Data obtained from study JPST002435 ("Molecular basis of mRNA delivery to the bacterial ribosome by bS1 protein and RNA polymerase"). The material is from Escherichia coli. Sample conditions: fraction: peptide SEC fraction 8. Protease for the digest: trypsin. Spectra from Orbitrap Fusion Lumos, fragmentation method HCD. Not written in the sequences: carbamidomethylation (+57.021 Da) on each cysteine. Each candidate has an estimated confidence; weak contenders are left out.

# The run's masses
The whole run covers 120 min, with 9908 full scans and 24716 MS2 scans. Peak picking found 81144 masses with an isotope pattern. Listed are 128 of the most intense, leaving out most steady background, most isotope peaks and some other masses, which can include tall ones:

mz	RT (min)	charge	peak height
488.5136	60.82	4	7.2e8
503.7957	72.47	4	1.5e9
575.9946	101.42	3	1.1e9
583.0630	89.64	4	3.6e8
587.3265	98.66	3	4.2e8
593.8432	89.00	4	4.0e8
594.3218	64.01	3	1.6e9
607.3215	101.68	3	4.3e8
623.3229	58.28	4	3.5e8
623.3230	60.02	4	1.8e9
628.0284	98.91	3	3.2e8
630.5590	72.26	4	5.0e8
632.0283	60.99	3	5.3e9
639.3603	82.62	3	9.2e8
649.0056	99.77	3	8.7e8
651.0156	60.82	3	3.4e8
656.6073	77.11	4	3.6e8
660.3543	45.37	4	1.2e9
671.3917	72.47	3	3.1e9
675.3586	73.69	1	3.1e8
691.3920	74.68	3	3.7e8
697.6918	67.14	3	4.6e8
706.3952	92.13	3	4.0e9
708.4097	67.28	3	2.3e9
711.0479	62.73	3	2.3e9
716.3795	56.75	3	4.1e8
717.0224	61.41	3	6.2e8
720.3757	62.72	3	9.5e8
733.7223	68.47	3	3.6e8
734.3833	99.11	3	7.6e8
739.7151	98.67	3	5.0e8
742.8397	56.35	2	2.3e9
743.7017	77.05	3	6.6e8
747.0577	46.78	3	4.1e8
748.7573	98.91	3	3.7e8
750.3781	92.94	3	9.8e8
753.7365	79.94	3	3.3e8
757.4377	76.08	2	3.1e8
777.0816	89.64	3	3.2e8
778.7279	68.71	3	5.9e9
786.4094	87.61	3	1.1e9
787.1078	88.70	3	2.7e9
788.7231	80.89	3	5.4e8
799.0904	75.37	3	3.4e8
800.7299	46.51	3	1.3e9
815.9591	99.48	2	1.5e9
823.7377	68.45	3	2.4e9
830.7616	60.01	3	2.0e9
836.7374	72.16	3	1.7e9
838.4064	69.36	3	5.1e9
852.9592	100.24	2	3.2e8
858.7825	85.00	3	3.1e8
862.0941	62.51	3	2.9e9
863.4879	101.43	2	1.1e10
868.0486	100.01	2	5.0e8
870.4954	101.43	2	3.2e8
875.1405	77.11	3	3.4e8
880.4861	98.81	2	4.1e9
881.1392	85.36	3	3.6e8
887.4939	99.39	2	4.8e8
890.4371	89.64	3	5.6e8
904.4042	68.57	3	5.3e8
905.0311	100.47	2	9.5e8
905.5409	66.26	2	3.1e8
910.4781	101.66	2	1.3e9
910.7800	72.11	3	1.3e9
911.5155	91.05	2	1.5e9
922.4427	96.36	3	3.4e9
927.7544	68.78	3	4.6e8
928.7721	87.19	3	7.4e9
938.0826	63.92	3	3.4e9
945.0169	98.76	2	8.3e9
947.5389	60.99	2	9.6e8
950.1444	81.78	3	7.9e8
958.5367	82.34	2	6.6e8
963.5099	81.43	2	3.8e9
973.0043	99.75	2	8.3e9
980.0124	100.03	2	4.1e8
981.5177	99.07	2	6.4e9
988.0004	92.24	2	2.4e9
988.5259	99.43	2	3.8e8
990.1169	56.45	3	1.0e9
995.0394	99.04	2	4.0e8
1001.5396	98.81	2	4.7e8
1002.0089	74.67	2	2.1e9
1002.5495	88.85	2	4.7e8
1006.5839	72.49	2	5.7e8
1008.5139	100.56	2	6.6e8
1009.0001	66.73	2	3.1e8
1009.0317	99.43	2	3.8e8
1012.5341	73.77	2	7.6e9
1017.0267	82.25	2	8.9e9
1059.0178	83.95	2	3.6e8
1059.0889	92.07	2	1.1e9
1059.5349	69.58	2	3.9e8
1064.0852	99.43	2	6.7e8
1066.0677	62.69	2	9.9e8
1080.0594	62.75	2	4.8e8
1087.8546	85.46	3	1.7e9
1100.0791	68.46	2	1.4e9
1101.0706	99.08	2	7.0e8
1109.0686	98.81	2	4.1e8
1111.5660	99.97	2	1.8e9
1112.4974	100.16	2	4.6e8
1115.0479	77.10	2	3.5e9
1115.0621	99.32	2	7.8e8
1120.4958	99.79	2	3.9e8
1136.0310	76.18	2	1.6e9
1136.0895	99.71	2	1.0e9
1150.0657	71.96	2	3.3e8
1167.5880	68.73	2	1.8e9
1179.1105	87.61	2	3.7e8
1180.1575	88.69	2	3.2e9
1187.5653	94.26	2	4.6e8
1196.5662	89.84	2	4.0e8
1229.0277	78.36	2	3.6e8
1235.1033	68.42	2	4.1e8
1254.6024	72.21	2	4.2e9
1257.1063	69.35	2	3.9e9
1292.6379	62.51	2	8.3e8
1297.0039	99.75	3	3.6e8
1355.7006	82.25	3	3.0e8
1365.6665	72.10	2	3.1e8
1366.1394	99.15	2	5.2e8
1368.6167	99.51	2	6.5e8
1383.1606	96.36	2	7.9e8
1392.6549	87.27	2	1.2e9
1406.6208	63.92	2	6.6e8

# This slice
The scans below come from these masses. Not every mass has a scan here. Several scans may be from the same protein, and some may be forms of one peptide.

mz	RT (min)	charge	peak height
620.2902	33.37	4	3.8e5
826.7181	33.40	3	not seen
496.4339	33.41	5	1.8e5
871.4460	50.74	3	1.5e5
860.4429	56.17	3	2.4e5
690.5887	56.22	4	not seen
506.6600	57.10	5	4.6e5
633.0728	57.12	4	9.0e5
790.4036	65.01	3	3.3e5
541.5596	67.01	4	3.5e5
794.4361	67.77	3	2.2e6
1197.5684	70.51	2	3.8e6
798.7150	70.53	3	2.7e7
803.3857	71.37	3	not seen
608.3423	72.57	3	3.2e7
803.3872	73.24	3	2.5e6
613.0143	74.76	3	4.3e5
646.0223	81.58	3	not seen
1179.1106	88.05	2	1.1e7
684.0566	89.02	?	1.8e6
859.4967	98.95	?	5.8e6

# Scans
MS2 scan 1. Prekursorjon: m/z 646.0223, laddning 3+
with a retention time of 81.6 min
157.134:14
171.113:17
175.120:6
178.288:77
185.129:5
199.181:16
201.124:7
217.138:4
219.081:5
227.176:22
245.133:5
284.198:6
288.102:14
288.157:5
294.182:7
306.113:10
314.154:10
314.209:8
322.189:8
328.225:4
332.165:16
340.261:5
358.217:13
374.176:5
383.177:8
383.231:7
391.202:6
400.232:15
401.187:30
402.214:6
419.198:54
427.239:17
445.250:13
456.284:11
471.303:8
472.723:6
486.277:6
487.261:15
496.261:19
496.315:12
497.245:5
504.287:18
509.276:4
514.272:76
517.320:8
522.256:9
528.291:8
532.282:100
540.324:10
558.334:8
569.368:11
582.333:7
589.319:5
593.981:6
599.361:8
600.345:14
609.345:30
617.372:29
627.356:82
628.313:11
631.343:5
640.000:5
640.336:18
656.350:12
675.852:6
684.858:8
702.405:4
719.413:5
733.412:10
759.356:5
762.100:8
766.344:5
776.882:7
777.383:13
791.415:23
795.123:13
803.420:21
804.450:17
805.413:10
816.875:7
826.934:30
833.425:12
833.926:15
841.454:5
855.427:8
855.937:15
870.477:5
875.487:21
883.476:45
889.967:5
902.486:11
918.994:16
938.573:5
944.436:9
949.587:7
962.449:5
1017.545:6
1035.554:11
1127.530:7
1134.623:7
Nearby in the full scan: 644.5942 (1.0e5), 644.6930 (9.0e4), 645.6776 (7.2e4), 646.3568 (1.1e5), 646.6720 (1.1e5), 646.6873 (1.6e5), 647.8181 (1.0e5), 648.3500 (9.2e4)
Matched peaks:
294.182,y2
855.427,y7
1127.530,y9
628.313,y10++
684.858,y11++
791.415,y13++
826.934,y14++
883.476,y15++
589.319,y15+++
918.994,y16++
171.113,b2
284.198,b3
938.573,b9
391.202,y3-H2O
675.852,y11-H2O++
Sequences that fit:
- VAIANVLKEE(+14.02)GFIEDFK	moderate, 65%
- VAIANVLKE(+14.02)EGFIEDFK	very weak, 20%
The peaks do not settle the modification site.
Protein: Small ribosomal subunit protein uS8 (rpsH, P0A7W9)

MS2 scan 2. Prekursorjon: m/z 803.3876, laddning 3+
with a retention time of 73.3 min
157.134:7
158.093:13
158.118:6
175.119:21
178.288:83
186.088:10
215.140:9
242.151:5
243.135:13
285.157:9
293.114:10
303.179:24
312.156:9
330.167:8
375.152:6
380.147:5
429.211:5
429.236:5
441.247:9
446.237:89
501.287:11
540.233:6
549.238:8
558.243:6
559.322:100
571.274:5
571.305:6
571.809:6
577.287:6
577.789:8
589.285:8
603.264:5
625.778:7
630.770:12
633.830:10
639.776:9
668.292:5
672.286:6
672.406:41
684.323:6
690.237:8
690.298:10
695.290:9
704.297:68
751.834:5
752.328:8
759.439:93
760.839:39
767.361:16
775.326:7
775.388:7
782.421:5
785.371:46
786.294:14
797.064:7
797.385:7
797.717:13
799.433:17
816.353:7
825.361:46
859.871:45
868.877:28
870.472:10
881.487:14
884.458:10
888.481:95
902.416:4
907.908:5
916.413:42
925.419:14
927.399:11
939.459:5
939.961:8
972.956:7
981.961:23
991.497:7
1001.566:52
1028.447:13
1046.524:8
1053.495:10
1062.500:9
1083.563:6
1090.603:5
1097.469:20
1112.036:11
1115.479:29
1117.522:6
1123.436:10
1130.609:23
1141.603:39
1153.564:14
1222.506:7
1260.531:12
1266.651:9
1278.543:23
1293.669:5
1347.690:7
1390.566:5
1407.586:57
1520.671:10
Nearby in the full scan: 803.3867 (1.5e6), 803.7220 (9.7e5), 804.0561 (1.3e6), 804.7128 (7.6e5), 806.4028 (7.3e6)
Matched peaks:
175.119,y1
303.179,y2
446.237,y3
559.322,y4
672.406,y5
759.439,y6
888.481,y7
1001.566,y8
501.287,y8++
1130.609,y9
1293.669,y10
1062.500,y17++
1112.036,y18++
186.088,b2
285.157,b3
927.399,b8
1028.447,b9
1115.479,b10
558.243,b10++
1278.543,b11
639.776,b11++
1407.586,b12
704.297,b12++
1520.671,b13
760.839,b13++
825.361,b14++
868.877,b15++
925.419,b16++
981.961,b17++
1053.495,b18++
1117.522,b19++
429.211,y3-NH3
870.472,y7-H2O
1097.469,b10-H2O
549.238,b10-H2O++
1260.531,b11-H2O
630.770,b11-H2O++
1390.566,b12-NH3
695.290,b12-H2O++
751.834,b13-H2O++
752.328,b13-NH3++
816.353,b14-H2O++
859.871,b15-H2O++
916.413,b16-H2O++
972.956,b17-H2O++
158.093,a2
797.385,precursor-H2O+++
797.717,precursor-NH3+++
215.140,int. EL-CO
243.135,int. EL
293.114,int. YE
312.156,int. LES-H2O
330.167,int. LES
380.147,int. SYE
Sequences that fit:
- NAVENHFDTSYELESLLE(+14.02)QR	strong, 90%
Protein: UTP--glucose-1-phosphate uridylyltransferase (galF, P0AAB7)

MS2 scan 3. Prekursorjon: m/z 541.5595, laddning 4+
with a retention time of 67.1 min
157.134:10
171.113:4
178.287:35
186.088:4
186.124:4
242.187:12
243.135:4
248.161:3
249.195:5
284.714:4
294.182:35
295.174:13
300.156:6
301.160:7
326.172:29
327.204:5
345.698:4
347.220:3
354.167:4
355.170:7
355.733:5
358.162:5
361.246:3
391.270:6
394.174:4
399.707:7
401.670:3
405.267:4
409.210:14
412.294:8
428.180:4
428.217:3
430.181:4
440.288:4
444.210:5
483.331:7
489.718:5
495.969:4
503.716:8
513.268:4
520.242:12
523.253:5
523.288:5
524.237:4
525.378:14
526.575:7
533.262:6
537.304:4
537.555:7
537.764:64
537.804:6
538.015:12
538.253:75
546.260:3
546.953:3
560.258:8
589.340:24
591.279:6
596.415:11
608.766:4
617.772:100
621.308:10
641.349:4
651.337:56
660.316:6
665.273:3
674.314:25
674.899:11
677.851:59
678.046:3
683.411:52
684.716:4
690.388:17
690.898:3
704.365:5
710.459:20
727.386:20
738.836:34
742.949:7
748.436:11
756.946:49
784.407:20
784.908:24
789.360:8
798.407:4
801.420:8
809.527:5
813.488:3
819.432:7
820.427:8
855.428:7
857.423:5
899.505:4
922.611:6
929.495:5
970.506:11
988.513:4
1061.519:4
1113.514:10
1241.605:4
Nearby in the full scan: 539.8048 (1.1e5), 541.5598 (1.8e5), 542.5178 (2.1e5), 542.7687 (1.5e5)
Matched peaks:
294.182,y2
409.210,y3
538.253,y4
651.337,y5
326.172,y5++
798.407,y6
399.707,y6++
855.428,y7
428.217,y7++
1113.514,y9
1241.605,y10
621.308,y10++
677.851,y11++
727.386,y12++
784.407,y13++
546.953,y14+++
641.349,y17+++
242.187,b2
412.294,b4
525.378,b5
596.415,b6
710.459,b7
355.733,b7++
809.527,b8
405.267,b8++
922.611,b9
683.411,b13++
756.946,b14++
813.488,b15++
520.242,y4-H2O
347.220,b7-NH3++
674.899,b13-NH3++
748.436,b14-NH3++
537.304,precursor-NH3++++
171.113,int. VA
186.088,int. AN
243.135,int. IE
327.204,int. NVL
358.162,int. IED
444.210,int. KEEG
537.555,precursor-NH3++++ isotope
537.804,precursor-NH3++++ 2nd isotope
784.908,y13++ isotope
Sequences that fit:
- LKVAIANVLKEEGFIEDFK	very strong, 99%
Protein: Small ribosomal subunit protein uS8 (rpsH, P0A7W9)
Likely interfering peptide: RFMDDHGFLDIETPMLTK (4+), giving y2 248.161, y3 361.246, y5 589.340, b5 665.273, y6 690.388, y7 819.432

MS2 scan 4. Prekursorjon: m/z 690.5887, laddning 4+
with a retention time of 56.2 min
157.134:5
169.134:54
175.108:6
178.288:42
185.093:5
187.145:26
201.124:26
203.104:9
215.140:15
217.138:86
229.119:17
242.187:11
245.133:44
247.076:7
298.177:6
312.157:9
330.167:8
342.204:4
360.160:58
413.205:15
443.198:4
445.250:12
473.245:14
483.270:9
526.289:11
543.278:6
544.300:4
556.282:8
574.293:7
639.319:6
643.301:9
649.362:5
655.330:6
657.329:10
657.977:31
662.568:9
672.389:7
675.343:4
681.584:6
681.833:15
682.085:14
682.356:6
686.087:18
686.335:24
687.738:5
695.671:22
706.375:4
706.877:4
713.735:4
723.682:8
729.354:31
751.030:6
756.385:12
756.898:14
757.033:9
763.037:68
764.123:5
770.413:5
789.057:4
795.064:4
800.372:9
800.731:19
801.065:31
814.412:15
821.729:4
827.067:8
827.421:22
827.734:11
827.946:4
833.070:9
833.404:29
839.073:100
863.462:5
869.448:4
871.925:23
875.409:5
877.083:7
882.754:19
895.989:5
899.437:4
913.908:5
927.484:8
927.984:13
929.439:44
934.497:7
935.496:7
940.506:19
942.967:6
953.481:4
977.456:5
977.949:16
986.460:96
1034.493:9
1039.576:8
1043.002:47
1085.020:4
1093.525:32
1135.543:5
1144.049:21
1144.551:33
Matched peaks:
483.270,y4
643.301,y5
756.385,y6
827.421,y7
940.506,y8
1039.576,y9
706.375,y12++
756.898,y13++
814.412,y14++
543.278,y14+++
871.925,y15++
929.439,y16++
986.460,y17++
657.977,y17+++
1043.002,y18++
695.671,y18+++
1093.525,y19++
729.354,y19+++
1144.049,y20++
763.037,y20+++
800.731,y21+++
839.073,y22+++
882.754,y23+++
245.133,b2
360.160,b3
473.245,b4
574.293,b5
675.343,b6
201.124,y2-NH3
977.456,y17-H2O++
977.949,y17-NH3++
1034.493,y18-NH3++
1085.020,y19-NH3++
1135.543,y20-NH3++
556.282,b5-H2O
657.329,b6-H2O
770.413,b7-H2O
217.138,a2
445.250,a4
686.087,precursor-H2O++++
686.335,precursor-NH3++++
175.108,int. TT-CO
185.093,int. TT-H2O
187.145,int. LT-CO
203.104,int. TT
215.140,int. LT
229.119,int. DL
247.076,int. MD
312.157,int. DLT-H2O
330.167,int. DLT
706.877,y12++ isotope
801.065,y21+++ isotope
1144.551,y20++ isotope
Sequences that fit:
- LMDLTTLNDDDTDEKVIALCHQAK	very strong, 99%
Protein: Deoxyribose-phosphate aldolase (deoC, P0A6L0)

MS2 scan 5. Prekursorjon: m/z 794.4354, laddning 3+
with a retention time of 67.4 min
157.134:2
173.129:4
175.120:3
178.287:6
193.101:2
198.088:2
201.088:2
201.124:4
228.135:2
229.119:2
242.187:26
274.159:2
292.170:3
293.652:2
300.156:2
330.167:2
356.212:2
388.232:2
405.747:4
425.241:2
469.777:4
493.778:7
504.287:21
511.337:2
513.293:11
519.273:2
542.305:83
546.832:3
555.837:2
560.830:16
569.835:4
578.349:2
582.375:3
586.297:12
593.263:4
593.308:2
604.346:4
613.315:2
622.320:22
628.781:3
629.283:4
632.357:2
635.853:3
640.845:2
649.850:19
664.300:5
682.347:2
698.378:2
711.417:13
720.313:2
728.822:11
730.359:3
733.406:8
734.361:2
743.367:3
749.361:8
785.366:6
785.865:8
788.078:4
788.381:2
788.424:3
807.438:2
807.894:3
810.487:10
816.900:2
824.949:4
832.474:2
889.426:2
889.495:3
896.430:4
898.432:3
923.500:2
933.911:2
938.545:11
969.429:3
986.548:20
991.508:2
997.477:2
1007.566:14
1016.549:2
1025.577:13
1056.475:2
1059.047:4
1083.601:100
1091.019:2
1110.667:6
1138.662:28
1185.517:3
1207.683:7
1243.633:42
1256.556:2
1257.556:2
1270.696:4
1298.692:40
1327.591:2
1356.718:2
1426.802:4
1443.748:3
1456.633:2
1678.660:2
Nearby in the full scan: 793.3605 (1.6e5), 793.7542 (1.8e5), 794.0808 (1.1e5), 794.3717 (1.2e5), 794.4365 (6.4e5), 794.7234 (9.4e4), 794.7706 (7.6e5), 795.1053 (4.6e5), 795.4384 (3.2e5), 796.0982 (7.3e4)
Matched peaks:
175.120,y1
388.232,y3
519.273,y4
632.357,y5
733.406,y6
832.474,y7
889.495,y8
986.548,y9
493.778,y9++
1083.601,y10
542.305,y10++
1243.633,y11
622.320,y11++
1356.718,y12
1443.748,y13
511.337,b4
582.375,b5
711.417,b6
356.212,b6++
810.487,b7
405.747,b7++
938.545,b8
469.777,b8++
1025.577,b9
513.293,b9++
1138.662,b10
569.835,b10++
1298.692,b11
649.850,b11++
698.378,b12++
824.949,b15++
613.315,y11-H2O++
1007.566,b9-H2O
504.287,b9-H2O++
560.830,b10-H2O++
640.845,b11-H2O++
923.500,b17-NH3++
1110.667,a10
1270.696,a11
788.424,precursor-H2O+++
173.129,int. SI-CO
201.088,int. AE
201.124,int. SI
228.135,int. VQ
229.119,int. EV
300.156,int. AEV
Sequences that fit:
- RQLLAEVQSICPPGVTIMNVR	very strong, 99%
Protein: UTP--glucose-1-phosphate uridylyltransferase (galF, P0AAB7)

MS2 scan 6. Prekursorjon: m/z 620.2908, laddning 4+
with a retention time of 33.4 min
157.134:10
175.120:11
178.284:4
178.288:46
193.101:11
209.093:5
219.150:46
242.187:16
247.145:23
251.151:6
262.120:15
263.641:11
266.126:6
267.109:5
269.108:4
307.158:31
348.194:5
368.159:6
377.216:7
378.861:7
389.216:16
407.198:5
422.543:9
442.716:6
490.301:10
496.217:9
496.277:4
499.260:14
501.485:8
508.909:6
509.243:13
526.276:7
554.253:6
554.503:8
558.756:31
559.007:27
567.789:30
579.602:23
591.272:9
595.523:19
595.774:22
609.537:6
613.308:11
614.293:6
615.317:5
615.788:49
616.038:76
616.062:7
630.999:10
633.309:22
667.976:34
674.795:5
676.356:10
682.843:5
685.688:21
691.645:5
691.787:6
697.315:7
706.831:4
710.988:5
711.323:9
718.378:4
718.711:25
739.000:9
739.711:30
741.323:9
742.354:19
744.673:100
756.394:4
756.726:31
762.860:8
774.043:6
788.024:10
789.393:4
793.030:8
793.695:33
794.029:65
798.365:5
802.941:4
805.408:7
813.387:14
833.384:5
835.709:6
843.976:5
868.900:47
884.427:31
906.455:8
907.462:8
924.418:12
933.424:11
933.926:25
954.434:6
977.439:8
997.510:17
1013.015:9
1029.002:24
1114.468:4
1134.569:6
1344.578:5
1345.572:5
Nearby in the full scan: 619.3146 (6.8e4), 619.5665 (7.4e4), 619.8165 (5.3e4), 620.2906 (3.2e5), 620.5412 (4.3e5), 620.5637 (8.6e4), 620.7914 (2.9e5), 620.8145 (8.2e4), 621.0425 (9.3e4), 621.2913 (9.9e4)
Matched peaks:
175.120,y1
389.216,y3
526.276,y4
263.641,y4++
613.308,y5
307.158,y5++
813.387,y7
407.198,y7++
884.427,y8
442.716,y8++
997.510,y9
499.260,y9++
1134.569,y10
567.789,y10++
378.861,y10+++
633.309,y11++
422.543,y11+++
682.843,y12++
762.860,y13++
508.909,y13+++
667.976,y17+++
710.988,y18+++
744.673,y19+++
558.756,y19++++
793.695,y20+++
595.523,y20++++
247.145,b2
348.194,b3
614.293,b5
742.354,b6
954.434,b8
1114.468,b9
1344.578,b11
741.323,b12++
833.384,b14++
868.900,b15++
579.602,b15+++
933.424,b16++
697.315,b18+++
924.418,b16-H2O++
219.150,a2
615.788,precursor-H2O++++
616.038,precursor-NH3++++
251.151,int. HL
266.126,int. HQ
267.109,int. EH
269.108,int. MH
368.159,int. TEH
496.217,int. TEHQ
559.007,y19++++ isotope
595.774,y20++++ isotope
711.323,y18+++ isotope
794.029,y20+++ isotope
933.926,b16++ isotope
1345.572,b11 isotope
Sequences that fit:
- VFTEHQPDCVMHLAAESHVDR	very strong, 99%
Protein: dTDP-glucose 4,6-dehydratase 2 (rffG, P27830)

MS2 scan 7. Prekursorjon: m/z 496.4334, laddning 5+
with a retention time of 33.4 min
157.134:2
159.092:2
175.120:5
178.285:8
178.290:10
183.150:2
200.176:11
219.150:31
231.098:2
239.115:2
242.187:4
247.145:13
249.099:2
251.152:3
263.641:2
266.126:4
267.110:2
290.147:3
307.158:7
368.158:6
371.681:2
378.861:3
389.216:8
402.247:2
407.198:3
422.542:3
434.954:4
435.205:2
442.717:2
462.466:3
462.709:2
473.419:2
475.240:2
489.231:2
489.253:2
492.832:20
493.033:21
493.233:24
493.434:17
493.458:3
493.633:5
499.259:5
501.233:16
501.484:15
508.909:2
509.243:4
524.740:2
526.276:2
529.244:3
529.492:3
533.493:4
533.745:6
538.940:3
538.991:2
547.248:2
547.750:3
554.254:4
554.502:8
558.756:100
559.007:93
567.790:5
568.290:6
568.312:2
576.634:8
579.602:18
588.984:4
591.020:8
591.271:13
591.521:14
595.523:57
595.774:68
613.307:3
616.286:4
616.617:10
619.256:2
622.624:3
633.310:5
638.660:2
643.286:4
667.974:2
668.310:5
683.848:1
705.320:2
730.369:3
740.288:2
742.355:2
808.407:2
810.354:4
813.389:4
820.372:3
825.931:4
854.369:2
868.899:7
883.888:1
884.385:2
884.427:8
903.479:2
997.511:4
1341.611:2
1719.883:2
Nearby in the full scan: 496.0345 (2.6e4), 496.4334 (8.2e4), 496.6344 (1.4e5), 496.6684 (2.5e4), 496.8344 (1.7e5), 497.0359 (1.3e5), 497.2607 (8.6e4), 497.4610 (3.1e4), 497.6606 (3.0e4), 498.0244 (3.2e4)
Same neutral mass as scan 6, at another charge and at about the same time. Shared peaks include that scan's y9, y9++, y10++, y10+++, y11++, y11+++, y13+++ and y17+++.
Matched peaks:
175.120,y1
290.147,y2
389.216,y3
526.276,y4
263.641,y4++
613.307,y5
307.158,y5++
813.389,y7
407.198,y7++
884.427,y8
442.717,y8++
997.511,y9
499.259,y9++
567.790,y10++
378.861,y10+++
633.310,y11++
422.542,y11+++
508.909,y13+++
820.372,y14++
547.248,y14+++
667.974,y17+++
247.145,b2
742.355,b6
371.681,b6++
868.899,b15++
579.602,b15+++
622.624,b16+++
219.150,a2
492.832,precursor-H2O^5
493.033,precursor-NH3^5
368.158,int. TEH
740.288,int. PDCVMH
493.233,precursor-NH3^5 isotope
493.434,precursor-NH3^5 2nd isotope
493.633,precursor-NH3^5 3rd isotope
509.243,y13+++ isotope
568.290,y10++ isotope
Sequences that fit:
- VFTEHQPDCVMHLAAESHVDR	very strong, 99%
Protein: dTDP-glucose 4,6-dehydratase 2 (rffG, P27830)

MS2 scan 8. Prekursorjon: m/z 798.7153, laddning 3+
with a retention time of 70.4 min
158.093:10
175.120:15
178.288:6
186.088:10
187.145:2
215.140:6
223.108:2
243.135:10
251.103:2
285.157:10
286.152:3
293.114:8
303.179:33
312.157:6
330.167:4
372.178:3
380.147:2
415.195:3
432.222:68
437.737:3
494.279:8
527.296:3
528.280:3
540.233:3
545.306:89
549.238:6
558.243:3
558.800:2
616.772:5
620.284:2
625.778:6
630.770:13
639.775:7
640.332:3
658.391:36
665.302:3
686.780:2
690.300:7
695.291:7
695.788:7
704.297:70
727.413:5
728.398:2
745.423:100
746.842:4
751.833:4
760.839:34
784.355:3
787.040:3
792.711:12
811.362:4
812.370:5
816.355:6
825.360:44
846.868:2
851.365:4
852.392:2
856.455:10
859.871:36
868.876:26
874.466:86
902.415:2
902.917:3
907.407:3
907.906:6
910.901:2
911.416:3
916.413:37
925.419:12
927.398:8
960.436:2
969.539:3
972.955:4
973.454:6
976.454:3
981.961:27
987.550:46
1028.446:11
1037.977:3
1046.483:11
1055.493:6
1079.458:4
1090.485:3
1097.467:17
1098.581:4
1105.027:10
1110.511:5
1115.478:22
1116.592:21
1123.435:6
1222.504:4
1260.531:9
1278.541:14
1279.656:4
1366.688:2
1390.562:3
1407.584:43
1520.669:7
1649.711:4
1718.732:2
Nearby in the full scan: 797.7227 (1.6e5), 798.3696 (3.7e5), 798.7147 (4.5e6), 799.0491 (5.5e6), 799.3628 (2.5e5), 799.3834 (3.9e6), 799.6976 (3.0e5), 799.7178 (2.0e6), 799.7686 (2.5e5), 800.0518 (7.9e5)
Against scan 2, the neutral mass is about 14.02 Da lighter. The peaks in common include that scan's b13, b13++, b14++, b15++, b16++, b17++, y1 and y2. Moved by the same mass, divided by the ion's charge: that scan's b18++ to 1046.483, b19++ to 1110.511, y3 to 432.222, y4 to 545.306, y5 to 658.391.
Matched peaks:
175.120,y1
303.179,y2
432.222,y3
545.306,y4
658.391,y5
745.423,y6
874.466,y7
437.737,y7++
987.550,y8
494.279,y8++
1116.592,y9
558.800,y9++
1279.656,y10
640.332,y10++
1366.688,y11
1055.493,y17++
1105.027,y18++
186.088,b2
285.157,b3
665.302,b6
812.370,b7
927.398,b8
1028.446,b9
1115.478,b10
558.243,b10++
1278.541,b11
639.775,b11++
1407.584,b12
704.297,b12++
1520.669,b13
760.839,b13++
1649.711,b14
825.360,b14++
868.876,b15++
925.419,b16++
981.961,b17++
1046.483,b18++
1110.511,b19++
286.152,y2-NH3
415.195,y3-NH3
527.296,y4-H2O
528.280,y4-NH3
727.413,y6-H2O
728.398,y6-NH3
856.455,y7-H2O
969.539,y8-H2O
1098.581,y9-H2O
1097.467,b10-H2O
549.238,b10-H2O++
1260.531,b11-H2O
630.770,b11-H2O++
1390.562,b12-NH3
695.291,b12-H2O++
695.788,b12-NH3++
751.833,b13-H2O++
816.355,b14-H2O++
1718.732,b15-H2O
859.871,b15-H2O++
916.413,b16-H2O++
972.955,b17-H2O++
973.454,b17-NH3++
1037.977,b18-NH3++
158.093,a2
792.711,precursor-H2O+++
215.140,int. EL-CO
223.108,int. SY-CO
243.135,int. EL
251.103,int. SY
293.114,int. YE
312.157,int. LES-H2O
330.167,int. LES
372.178,int. ELE
380.147,int. SYE
Sequences that fit:
- NAVENHFDTSYELESLLEQR	very strong, 99%
Protein: UTP--glucose-1-phosphate uridylyltransferase (galF, P0AAB7)

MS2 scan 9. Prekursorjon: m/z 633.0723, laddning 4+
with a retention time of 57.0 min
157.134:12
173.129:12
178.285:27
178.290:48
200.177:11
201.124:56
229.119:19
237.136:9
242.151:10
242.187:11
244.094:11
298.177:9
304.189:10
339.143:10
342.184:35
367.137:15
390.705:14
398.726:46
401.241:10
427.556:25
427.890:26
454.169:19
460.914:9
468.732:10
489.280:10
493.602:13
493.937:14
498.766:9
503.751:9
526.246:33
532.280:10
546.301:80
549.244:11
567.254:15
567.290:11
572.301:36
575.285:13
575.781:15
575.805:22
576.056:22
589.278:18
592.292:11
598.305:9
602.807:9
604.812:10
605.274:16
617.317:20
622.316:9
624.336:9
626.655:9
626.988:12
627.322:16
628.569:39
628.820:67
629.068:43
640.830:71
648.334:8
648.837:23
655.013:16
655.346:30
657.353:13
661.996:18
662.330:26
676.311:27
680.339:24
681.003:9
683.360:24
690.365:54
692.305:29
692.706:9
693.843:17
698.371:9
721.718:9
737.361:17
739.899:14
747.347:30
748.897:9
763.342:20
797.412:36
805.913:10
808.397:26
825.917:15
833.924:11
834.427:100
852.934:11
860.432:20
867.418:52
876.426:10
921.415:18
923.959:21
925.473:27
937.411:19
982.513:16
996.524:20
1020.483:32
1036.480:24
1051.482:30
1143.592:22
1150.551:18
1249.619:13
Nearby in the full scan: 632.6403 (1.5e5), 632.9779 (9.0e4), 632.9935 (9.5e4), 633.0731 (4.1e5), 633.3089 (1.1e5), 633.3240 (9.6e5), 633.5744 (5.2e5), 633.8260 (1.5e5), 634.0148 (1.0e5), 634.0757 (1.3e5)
Matched peaks:
489.280,y4
546.301,y5
683.360,y6
342.184,y6++
398.726,y7++
996.524,y9
498.766,y9++
1143.592,y10
572.301,y10++
640.830,y11++
427.556,y11+++
690.365,y12++
739.899,y13++
493.602,y13+++
797.412,y14++
598.305,y16+++
617.317,y17+++
655.013,y18+++
692.706,y19+++
721.718,y20+++
575.805,y21++++
367.137,b4
454.169,b5
567.254,b6
680.339,b7
737.361,b8
808.397,b9
468.732,b10++
1051.482,b11
526.246,b11++
1150.551,b12
575.781,b12++
1249.619,b13
693.843,b14++
867.418,b17++
923.959,b18++
661.996,b19+++
681.003,b20+++
852.934,y15-NH3++
549.244,b6-H2O
662.330,b7-H2O
339.143,a4
628.569,precursor-H2O++++
628.820,precursor-NH3++++
173.129,int. SI-CO
201.124,int. SI
237.136,int. VH
242.151,int. LGA
244.094,int. QD
427.890,y11+++ isotope
493.937,y13+++ isotope
576.056,y21++++ isotope
629.068,precursor-NH3++++ isotope
655.346,y18+++ isotope
Sequences that fit:
- GGDHSILGAQDVVHFAELHGLNSR	very strong, 99%
Protein: Bifunctional uridylyltransferase/uridylyl-removing enzyme (glnD, P27249)
Likely interfering peptide: KGEMNFDVVIASPDAM(+15.99)R (3+), giving y5 605.274, y6 692.305, y7 763.342, y8 876.426, b8 921.415, b9 1020.483

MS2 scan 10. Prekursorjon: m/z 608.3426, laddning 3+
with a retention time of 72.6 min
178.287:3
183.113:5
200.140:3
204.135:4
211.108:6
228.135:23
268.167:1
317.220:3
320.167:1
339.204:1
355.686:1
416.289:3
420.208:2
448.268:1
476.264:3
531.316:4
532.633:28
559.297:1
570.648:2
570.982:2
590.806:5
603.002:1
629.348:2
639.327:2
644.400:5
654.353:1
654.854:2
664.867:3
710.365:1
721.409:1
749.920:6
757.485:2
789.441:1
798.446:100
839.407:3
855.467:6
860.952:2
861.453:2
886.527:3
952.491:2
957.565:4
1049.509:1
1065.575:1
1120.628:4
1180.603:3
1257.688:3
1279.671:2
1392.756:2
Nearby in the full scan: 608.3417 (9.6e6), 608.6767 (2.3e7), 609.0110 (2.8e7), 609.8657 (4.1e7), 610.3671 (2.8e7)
Matched peaks:
204.135,y2
317.220,y3
416.289,y4
531.316,y5
644.400,y6
757.485,y7
886.527,y8
957.565,y9
1120.628,y10
1257.688,y11
629.348,y11++
664.867,y12++
721.409,y13++
749.920,y14++
798.446,y15++
532.633,y15+++
855.467,y16++
570.648,y16+++
228.135,b2
789.441,y15-H2O++
211.108,b2-NH3
1049.509,b10-NH3
200.140,a2
268.167,int. PGL
339.204,int. PGLA
476.264,int. PGLAH
639.327,int. PGLAHY
570.982,y16+++ isotope
Sequences that fit:
- INPGLAHYAEIIDVLGK	very strong, 99%
Protein: ATP-dependent dethiobiotin synthetase BioD 2 (bioD2, P0A6F0)

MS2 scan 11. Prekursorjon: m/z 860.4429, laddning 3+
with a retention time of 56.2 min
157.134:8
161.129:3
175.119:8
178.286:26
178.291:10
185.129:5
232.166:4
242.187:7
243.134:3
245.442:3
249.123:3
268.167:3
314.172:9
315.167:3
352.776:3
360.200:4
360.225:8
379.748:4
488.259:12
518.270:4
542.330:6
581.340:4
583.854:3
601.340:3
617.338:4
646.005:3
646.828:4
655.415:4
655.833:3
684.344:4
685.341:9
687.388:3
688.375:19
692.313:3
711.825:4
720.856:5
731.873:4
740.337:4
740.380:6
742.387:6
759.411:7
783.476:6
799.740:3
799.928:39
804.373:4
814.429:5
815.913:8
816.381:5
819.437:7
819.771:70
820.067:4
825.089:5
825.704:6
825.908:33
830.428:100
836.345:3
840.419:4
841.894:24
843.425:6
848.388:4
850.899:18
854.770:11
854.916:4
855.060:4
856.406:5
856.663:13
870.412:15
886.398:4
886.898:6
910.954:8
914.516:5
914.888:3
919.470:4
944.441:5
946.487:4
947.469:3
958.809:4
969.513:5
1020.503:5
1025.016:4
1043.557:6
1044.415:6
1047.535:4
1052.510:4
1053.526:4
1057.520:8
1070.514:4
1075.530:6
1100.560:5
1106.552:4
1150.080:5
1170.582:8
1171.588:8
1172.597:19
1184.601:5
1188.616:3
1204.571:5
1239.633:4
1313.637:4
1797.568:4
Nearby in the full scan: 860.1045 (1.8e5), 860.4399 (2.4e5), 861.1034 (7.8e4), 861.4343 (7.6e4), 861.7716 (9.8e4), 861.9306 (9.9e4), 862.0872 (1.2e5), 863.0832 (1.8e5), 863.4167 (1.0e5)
Matched peaks:
175.119,y1
360.200,y3
488.259,y5
601.340,y6
688.375,y7
759.411,y8
969.513,y10
1100.560,y11
1171.588,y12
315.167,b3
1053.526,b10
740.380,b15++
910.954,b18++
742.387,y8-NH3
684.344,y14-NH3++
518.270,b10-H2O++
1106.552,b11-H2O
731.873,b15-NH3++
854.770,precursor-NH3+++
Sequences that fit:
- VNTIEERPGGAANVAMN(-17.03)IASLGANAR	very weak, 30%
- VNTIEERPGGAAN(-17.03)VAMNIASLGANAR	very weak, 5%
The peaks do not settle the modification site.
Protein: Bifunctional protein HldE (hldE, Q7AAQ7), if the peptide is right

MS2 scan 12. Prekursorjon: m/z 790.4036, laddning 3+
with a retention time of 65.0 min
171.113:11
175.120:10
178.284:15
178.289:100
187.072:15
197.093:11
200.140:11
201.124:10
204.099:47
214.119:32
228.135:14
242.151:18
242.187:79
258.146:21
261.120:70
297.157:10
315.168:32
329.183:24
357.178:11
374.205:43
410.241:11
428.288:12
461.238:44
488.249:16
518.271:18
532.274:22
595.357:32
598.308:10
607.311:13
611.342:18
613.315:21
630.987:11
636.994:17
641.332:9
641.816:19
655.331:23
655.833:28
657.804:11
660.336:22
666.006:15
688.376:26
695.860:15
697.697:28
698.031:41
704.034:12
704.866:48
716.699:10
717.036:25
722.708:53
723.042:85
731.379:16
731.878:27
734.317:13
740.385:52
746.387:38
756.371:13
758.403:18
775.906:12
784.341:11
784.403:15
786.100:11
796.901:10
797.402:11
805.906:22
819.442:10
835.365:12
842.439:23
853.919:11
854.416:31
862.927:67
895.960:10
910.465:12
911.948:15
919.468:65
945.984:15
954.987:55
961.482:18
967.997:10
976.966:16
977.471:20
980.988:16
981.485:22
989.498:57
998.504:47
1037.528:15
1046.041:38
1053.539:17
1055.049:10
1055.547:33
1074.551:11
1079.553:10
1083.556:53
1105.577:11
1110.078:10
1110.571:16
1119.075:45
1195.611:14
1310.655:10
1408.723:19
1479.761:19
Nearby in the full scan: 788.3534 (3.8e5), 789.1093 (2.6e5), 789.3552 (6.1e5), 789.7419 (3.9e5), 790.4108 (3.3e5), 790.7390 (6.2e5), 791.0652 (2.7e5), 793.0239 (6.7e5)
Matched peaks:
204.099,y2
261.120,y3
374.205,y4
461.238,y5
532.274,y6
961.482,y10
214.119,b2
315.168,b3
842.439,b7
1053.539,b10
1195.611,b12
598.308,b12++
655.331,b13++
1408.723,b14
704.866,b14++
1479.761,b15
740.385,b15++
805.906,b16++
862.927,b17++
919.468,b18++
954.987,b19++
998.504,b20++
1055.049,b21++
1083.556,b22++
1119.075,b23++
187.072,y2-NH3
357.178,y4-NH3
197.093,b2-NH3
297.157,b3-H2O
410.241,b4-H2O
518.271,b10-H2O++
695.860,b14-H2O++
731.379,b15-H2O++
731.878,b15-NH3++
796.901,b16-H2O++
853.919,b17-H2O++
854.416,b17-NH3++
910.465,b18-H2O++
945.984,b19-H2O++
989.498,b20-H2O++
1046.041,b21-H2O++
1074.551,b22-H2O++
1110.078,b23-H2O++
1110.571,b23-NH3++
784.403,precursor-H2O+++
171.113,int. VA
200.140,int. NI-CO
201.124,int. SL
228.135,int. NI
242.151,int. LGA
258.146,int. SLG
329.183,int. NTI
655.833,b13++ isotope
797.402,b16-H2O++ isotope
Sequences that fit:
- VNTIEERPGGAANVAMNIASLGAN	very strong, 99%
Protein: Bifunctional protein HldE (hldE, Q7AAQ7)

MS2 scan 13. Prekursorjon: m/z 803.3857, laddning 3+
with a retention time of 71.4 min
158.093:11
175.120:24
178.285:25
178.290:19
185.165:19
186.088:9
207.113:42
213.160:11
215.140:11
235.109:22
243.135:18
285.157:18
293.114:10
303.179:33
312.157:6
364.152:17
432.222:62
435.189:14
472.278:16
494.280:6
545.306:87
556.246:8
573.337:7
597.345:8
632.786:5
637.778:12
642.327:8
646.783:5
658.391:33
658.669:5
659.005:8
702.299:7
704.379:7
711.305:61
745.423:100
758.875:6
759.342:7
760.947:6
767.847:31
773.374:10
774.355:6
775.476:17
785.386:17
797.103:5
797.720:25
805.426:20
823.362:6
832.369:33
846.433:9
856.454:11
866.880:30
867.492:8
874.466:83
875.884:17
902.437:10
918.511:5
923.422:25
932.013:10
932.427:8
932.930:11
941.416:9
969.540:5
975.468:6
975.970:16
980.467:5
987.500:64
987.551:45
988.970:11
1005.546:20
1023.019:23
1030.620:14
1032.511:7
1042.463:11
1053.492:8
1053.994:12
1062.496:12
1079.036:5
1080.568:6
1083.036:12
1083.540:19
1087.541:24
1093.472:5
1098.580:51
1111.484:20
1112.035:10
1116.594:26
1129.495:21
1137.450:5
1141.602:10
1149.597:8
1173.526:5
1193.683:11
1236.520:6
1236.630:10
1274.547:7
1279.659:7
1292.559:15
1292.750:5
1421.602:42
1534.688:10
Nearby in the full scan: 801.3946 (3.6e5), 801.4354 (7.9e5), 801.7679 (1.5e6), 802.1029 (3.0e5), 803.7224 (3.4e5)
The same precursor as scan 2, but 2 min earlier. A modification may sit on another residue here, which would move the fragments between the two sites. Shared peaks include scan 2's b2, b3, b18++, y1, y2, y17++ and y18++.
Matched peaks:
175.120,y1
303.179,y2
432.222,y3
545.306,y4
658.391,y5
745.423,y6
874.466,y7
987.551,y8
494.280,y8++
1116.594,y9
1279.659,y10
1062.496,y17++
1112.035,y18++
186.088,b2
285.157,b3
941.416,b8
1042.463,b9
1129.495,b10
1292.559,b11
646.783,b11++
1421.602,b12
711.305,b12++
1534.688,b13
767.847,b13++
832.369,b14++
875.884,b15++
932.427,b16++
988.970,b17++
1053.492,b18++
856.454,y7-H2O
969.540,y8-H2O
1098.580,y9-H2O
1053.994,y17-NH3++
1111.484,b10-H2O
556.246,b10-H2O++
1274.547,b11-H2O
637.778,b11-H2O++
702.299,b12-H2O++
823.362,b14-H2O++
866.880,b15-H2O++
923.422,b16-H2O++
158.093,a2
215.140,int. VE(+14.02)-CO
243.135,int. VE(+14.02)
293.114,int. YE
364.152,int. FDT
932.930,b16++ isotope
Sequences that fit:
- NAVE(+14.02)NHFDTSYELESLLEQR	weak, 60%
- NAVENHFD(+14.02)TSYELESLLEQR	very weak, 25%
The peaks do not settle the modification site.
Protein: UTP--glucose-1-phosphate uridylyltransferase (galF, P0AAB7)

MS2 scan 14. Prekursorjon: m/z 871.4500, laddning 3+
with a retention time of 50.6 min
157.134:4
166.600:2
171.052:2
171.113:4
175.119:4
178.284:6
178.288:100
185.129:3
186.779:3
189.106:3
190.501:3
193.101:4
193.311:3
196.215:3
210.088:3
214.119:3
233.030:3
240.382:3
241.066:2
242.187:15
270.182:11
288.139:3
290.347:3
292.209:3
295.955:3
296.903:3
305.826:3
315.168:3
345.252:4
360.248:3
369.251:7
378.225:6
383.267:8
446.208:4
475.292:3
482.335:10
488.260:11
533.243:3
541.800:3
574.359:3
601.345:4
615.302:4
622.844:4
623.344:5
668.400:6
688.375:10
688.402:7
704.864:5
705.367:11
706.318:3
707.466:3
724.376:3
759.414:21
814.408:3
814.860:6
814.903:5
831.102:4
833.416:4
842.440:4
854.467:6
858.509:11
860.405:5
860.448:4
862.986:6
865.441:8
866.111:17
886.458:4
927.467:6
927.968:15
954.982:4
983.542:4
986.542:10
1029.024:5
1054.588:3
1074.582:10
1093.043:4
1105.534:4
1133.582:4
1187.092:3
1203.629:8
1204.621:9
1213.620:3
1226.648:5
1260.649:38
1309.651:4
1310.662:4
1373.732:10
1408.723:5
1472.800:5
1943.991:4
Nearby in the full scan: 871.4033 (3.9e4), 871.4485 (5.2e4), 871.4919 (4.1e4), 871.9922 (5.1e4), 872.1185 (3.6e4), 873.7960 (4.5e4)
Against scan 12, the neutral mass is about 243.14 Da heavier. Recurring here: scan 12's b2, b3, b7, b14 and b14++. Moved by the same mass, divided by the ion's charge: scan 12's b16++ to 927.467 (b18++ here), y10 to 1204.621 (y12 here).
Matched peaks:
175.119,y1
488.260,y5
601.345,y6
688.375,y7
759.414,y8
986.542,y10
1133.582,y11
1204.621,y12
1093.043,y22++
214.119,b2
315.168,b3
842.440,b7
1309.651,b13
1408.723,b14
704.864,b14++
927.467,b18++
865.441,precursor-H2O+++
1310.662,b13 isotope
Sequences that fit:
- VNTIEERPGGAANVAM(+15.99)NIASLGANAR	very strong, 99%
Protein: Bifunctional protein HldE (hldE, Q7AAQ7)

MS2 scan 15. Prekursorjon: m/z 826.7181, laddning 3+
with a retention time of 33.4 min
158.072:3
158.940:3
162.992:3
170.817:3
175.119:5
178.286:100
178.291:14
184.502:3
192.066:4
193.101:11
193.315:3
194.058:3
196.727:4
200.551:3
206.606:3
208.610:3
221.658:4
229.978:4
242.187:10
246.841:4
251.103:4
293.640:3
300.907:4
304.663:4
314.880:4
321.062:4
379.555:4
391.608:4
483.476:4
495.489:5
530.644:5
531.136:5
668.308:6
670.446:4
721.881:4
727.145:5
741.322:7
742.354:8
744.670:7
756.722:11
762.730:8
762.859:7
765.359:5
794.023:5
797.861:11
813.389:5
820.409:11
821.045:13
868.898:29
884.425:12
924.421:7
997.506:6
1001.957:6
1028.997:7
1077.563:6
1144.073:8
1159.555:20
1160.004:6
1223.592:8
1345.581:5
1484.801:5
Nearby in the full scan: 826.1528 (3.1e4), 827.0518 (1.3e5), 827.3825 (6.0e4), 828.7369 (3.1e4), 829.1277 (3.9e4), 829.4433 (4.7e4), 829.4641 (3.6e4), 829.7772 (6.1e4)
The same neutral mass as scan 6, at another charge and at about the same time. Shared peaks include that scan's b12++, b15++, y1, y7, y8, y9, y13++ and y19+++.
Matched peaks:
175.119,y1
813.389,y7
884.425,y8
997.506,y9
762.859,y13++
744.670,y19+++
742.354,b6
741.322,b12++
797.861,b13++
868.898,b15++
924.421,b16-H2O++
821.045,precursor-NH3+++
Sequences that fit:
- VFTEHQPDCVMHLAAESHVDR	strong, 90%
Protein: dTDP-glucose 4,6-dehydratase 2 (rffG, P27830)

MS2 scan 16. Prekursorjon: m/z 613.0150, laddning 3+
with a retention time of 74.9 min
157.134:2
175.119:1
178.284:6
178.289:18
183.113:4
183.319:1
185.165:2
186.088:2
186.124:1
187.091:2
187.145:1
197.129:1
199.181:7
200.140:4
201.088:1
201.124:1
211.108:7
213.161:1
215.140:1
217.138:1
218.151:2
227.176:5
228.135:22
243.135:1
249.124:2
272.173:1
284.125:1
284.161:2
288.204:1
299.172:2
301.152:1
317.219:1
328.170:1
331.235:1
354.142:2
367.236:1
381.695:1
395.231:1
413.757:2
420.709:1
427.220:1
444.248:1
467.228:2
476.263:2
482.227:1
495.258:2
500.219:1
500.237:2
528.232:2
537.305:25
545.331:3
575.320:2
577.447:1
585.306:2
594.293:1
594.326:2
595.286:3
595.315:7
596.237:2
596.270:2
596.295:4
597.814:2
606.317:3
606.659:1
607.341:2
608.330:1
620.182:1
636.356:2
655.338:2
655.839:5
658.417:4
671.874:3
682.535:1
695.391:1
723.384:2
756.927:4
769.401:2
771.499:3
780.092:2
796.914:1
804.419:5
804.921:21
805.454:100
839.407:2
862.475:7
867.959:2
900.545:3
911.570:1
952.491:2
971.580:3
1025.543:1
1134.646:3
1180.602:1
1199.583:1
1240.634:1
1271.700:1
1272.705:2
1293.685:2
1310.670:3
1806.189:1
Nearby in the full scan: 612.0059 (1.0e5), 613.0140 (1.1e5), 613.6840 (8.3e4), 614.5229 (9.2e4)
Matched peaks: nothing assigned
Sequences that fit: not identified

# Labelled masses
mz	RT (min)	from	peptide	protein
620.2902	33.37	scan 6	VFTEHQPDCVMHLAAESHVDR	rffG
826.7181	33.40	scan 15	VFTEHQPDCVMHLAAESHVDR	rffG
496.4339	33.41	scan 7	VFTEHQPDCVMHLAAESHVDR	rffG
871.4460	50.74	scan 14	VNTIEERPGGAANVAM(+15.99)NIASLGANAR	hldE
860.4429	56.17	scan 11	VNTIEERPGGAANVAMN(-17.03)IASLGANAR (only a guess)	hldE, if the peptide is right
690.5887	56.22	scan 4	LMDLTTLNDDDTDEKVIALCHQAK	deoC
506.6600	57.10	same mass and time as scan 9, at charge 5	GGDHSILGAQDVVHFAELHGLNSR	glnD
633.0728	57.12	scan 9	GGDHSILGAQDVVHFAELHGLNSR	glnD
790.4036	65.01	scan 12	VNTIEERPGGAANVAMNIASLGAN	hldE
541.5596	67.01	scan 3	LKVAIANVLKEEGFIEDFK	rpsH
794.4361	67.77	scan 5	RQLLAEVQSICPPGVTIMNVR	galF
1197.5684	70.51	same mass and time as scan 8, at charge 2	NAVENHFDTSYELESLLEQR	galF
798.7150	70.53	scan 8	NAVENHFDTSYELESLLEQR	galF
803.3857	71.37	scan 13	NAVE(+14.02)NHFDTSYELESLLEQR (site uncertain)	galF
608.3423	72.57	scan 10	INPGLAHYAEIIDVLGK	bioD2
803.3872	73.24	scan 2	NAVENHFDTSYELESLLE(+14.02)QR	galF
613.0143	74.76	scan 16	not assigned	-
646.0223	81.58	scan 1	VAIANVLKEE(+14.02)GFIEDFK (site uncertain)	rpsH
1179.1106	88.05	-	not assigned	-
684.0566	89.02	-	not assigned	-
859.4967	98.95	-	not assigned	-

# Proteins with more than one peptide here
- Scans 1 and 3: 2 peptides of Small ribosomal subunit protein uS8 (rpsH, P0A7W9). These scans cover residues 32-50 of its 130 residues.
- Scans 2, 5, 8 and 13: 2 peptides of UTP--glucose-1-phosphate uridylyltransferase (galF, P0AAB7). These scans cover residues 61-80 and 83-103 of its 297 residues.
- Scans 12 and 14: 2 peptides of Bifunctional protein HldE (hldE, Q7AAQ7). These scans cover residues 43-68 of its 477 residues. Scan 11 may belong here too.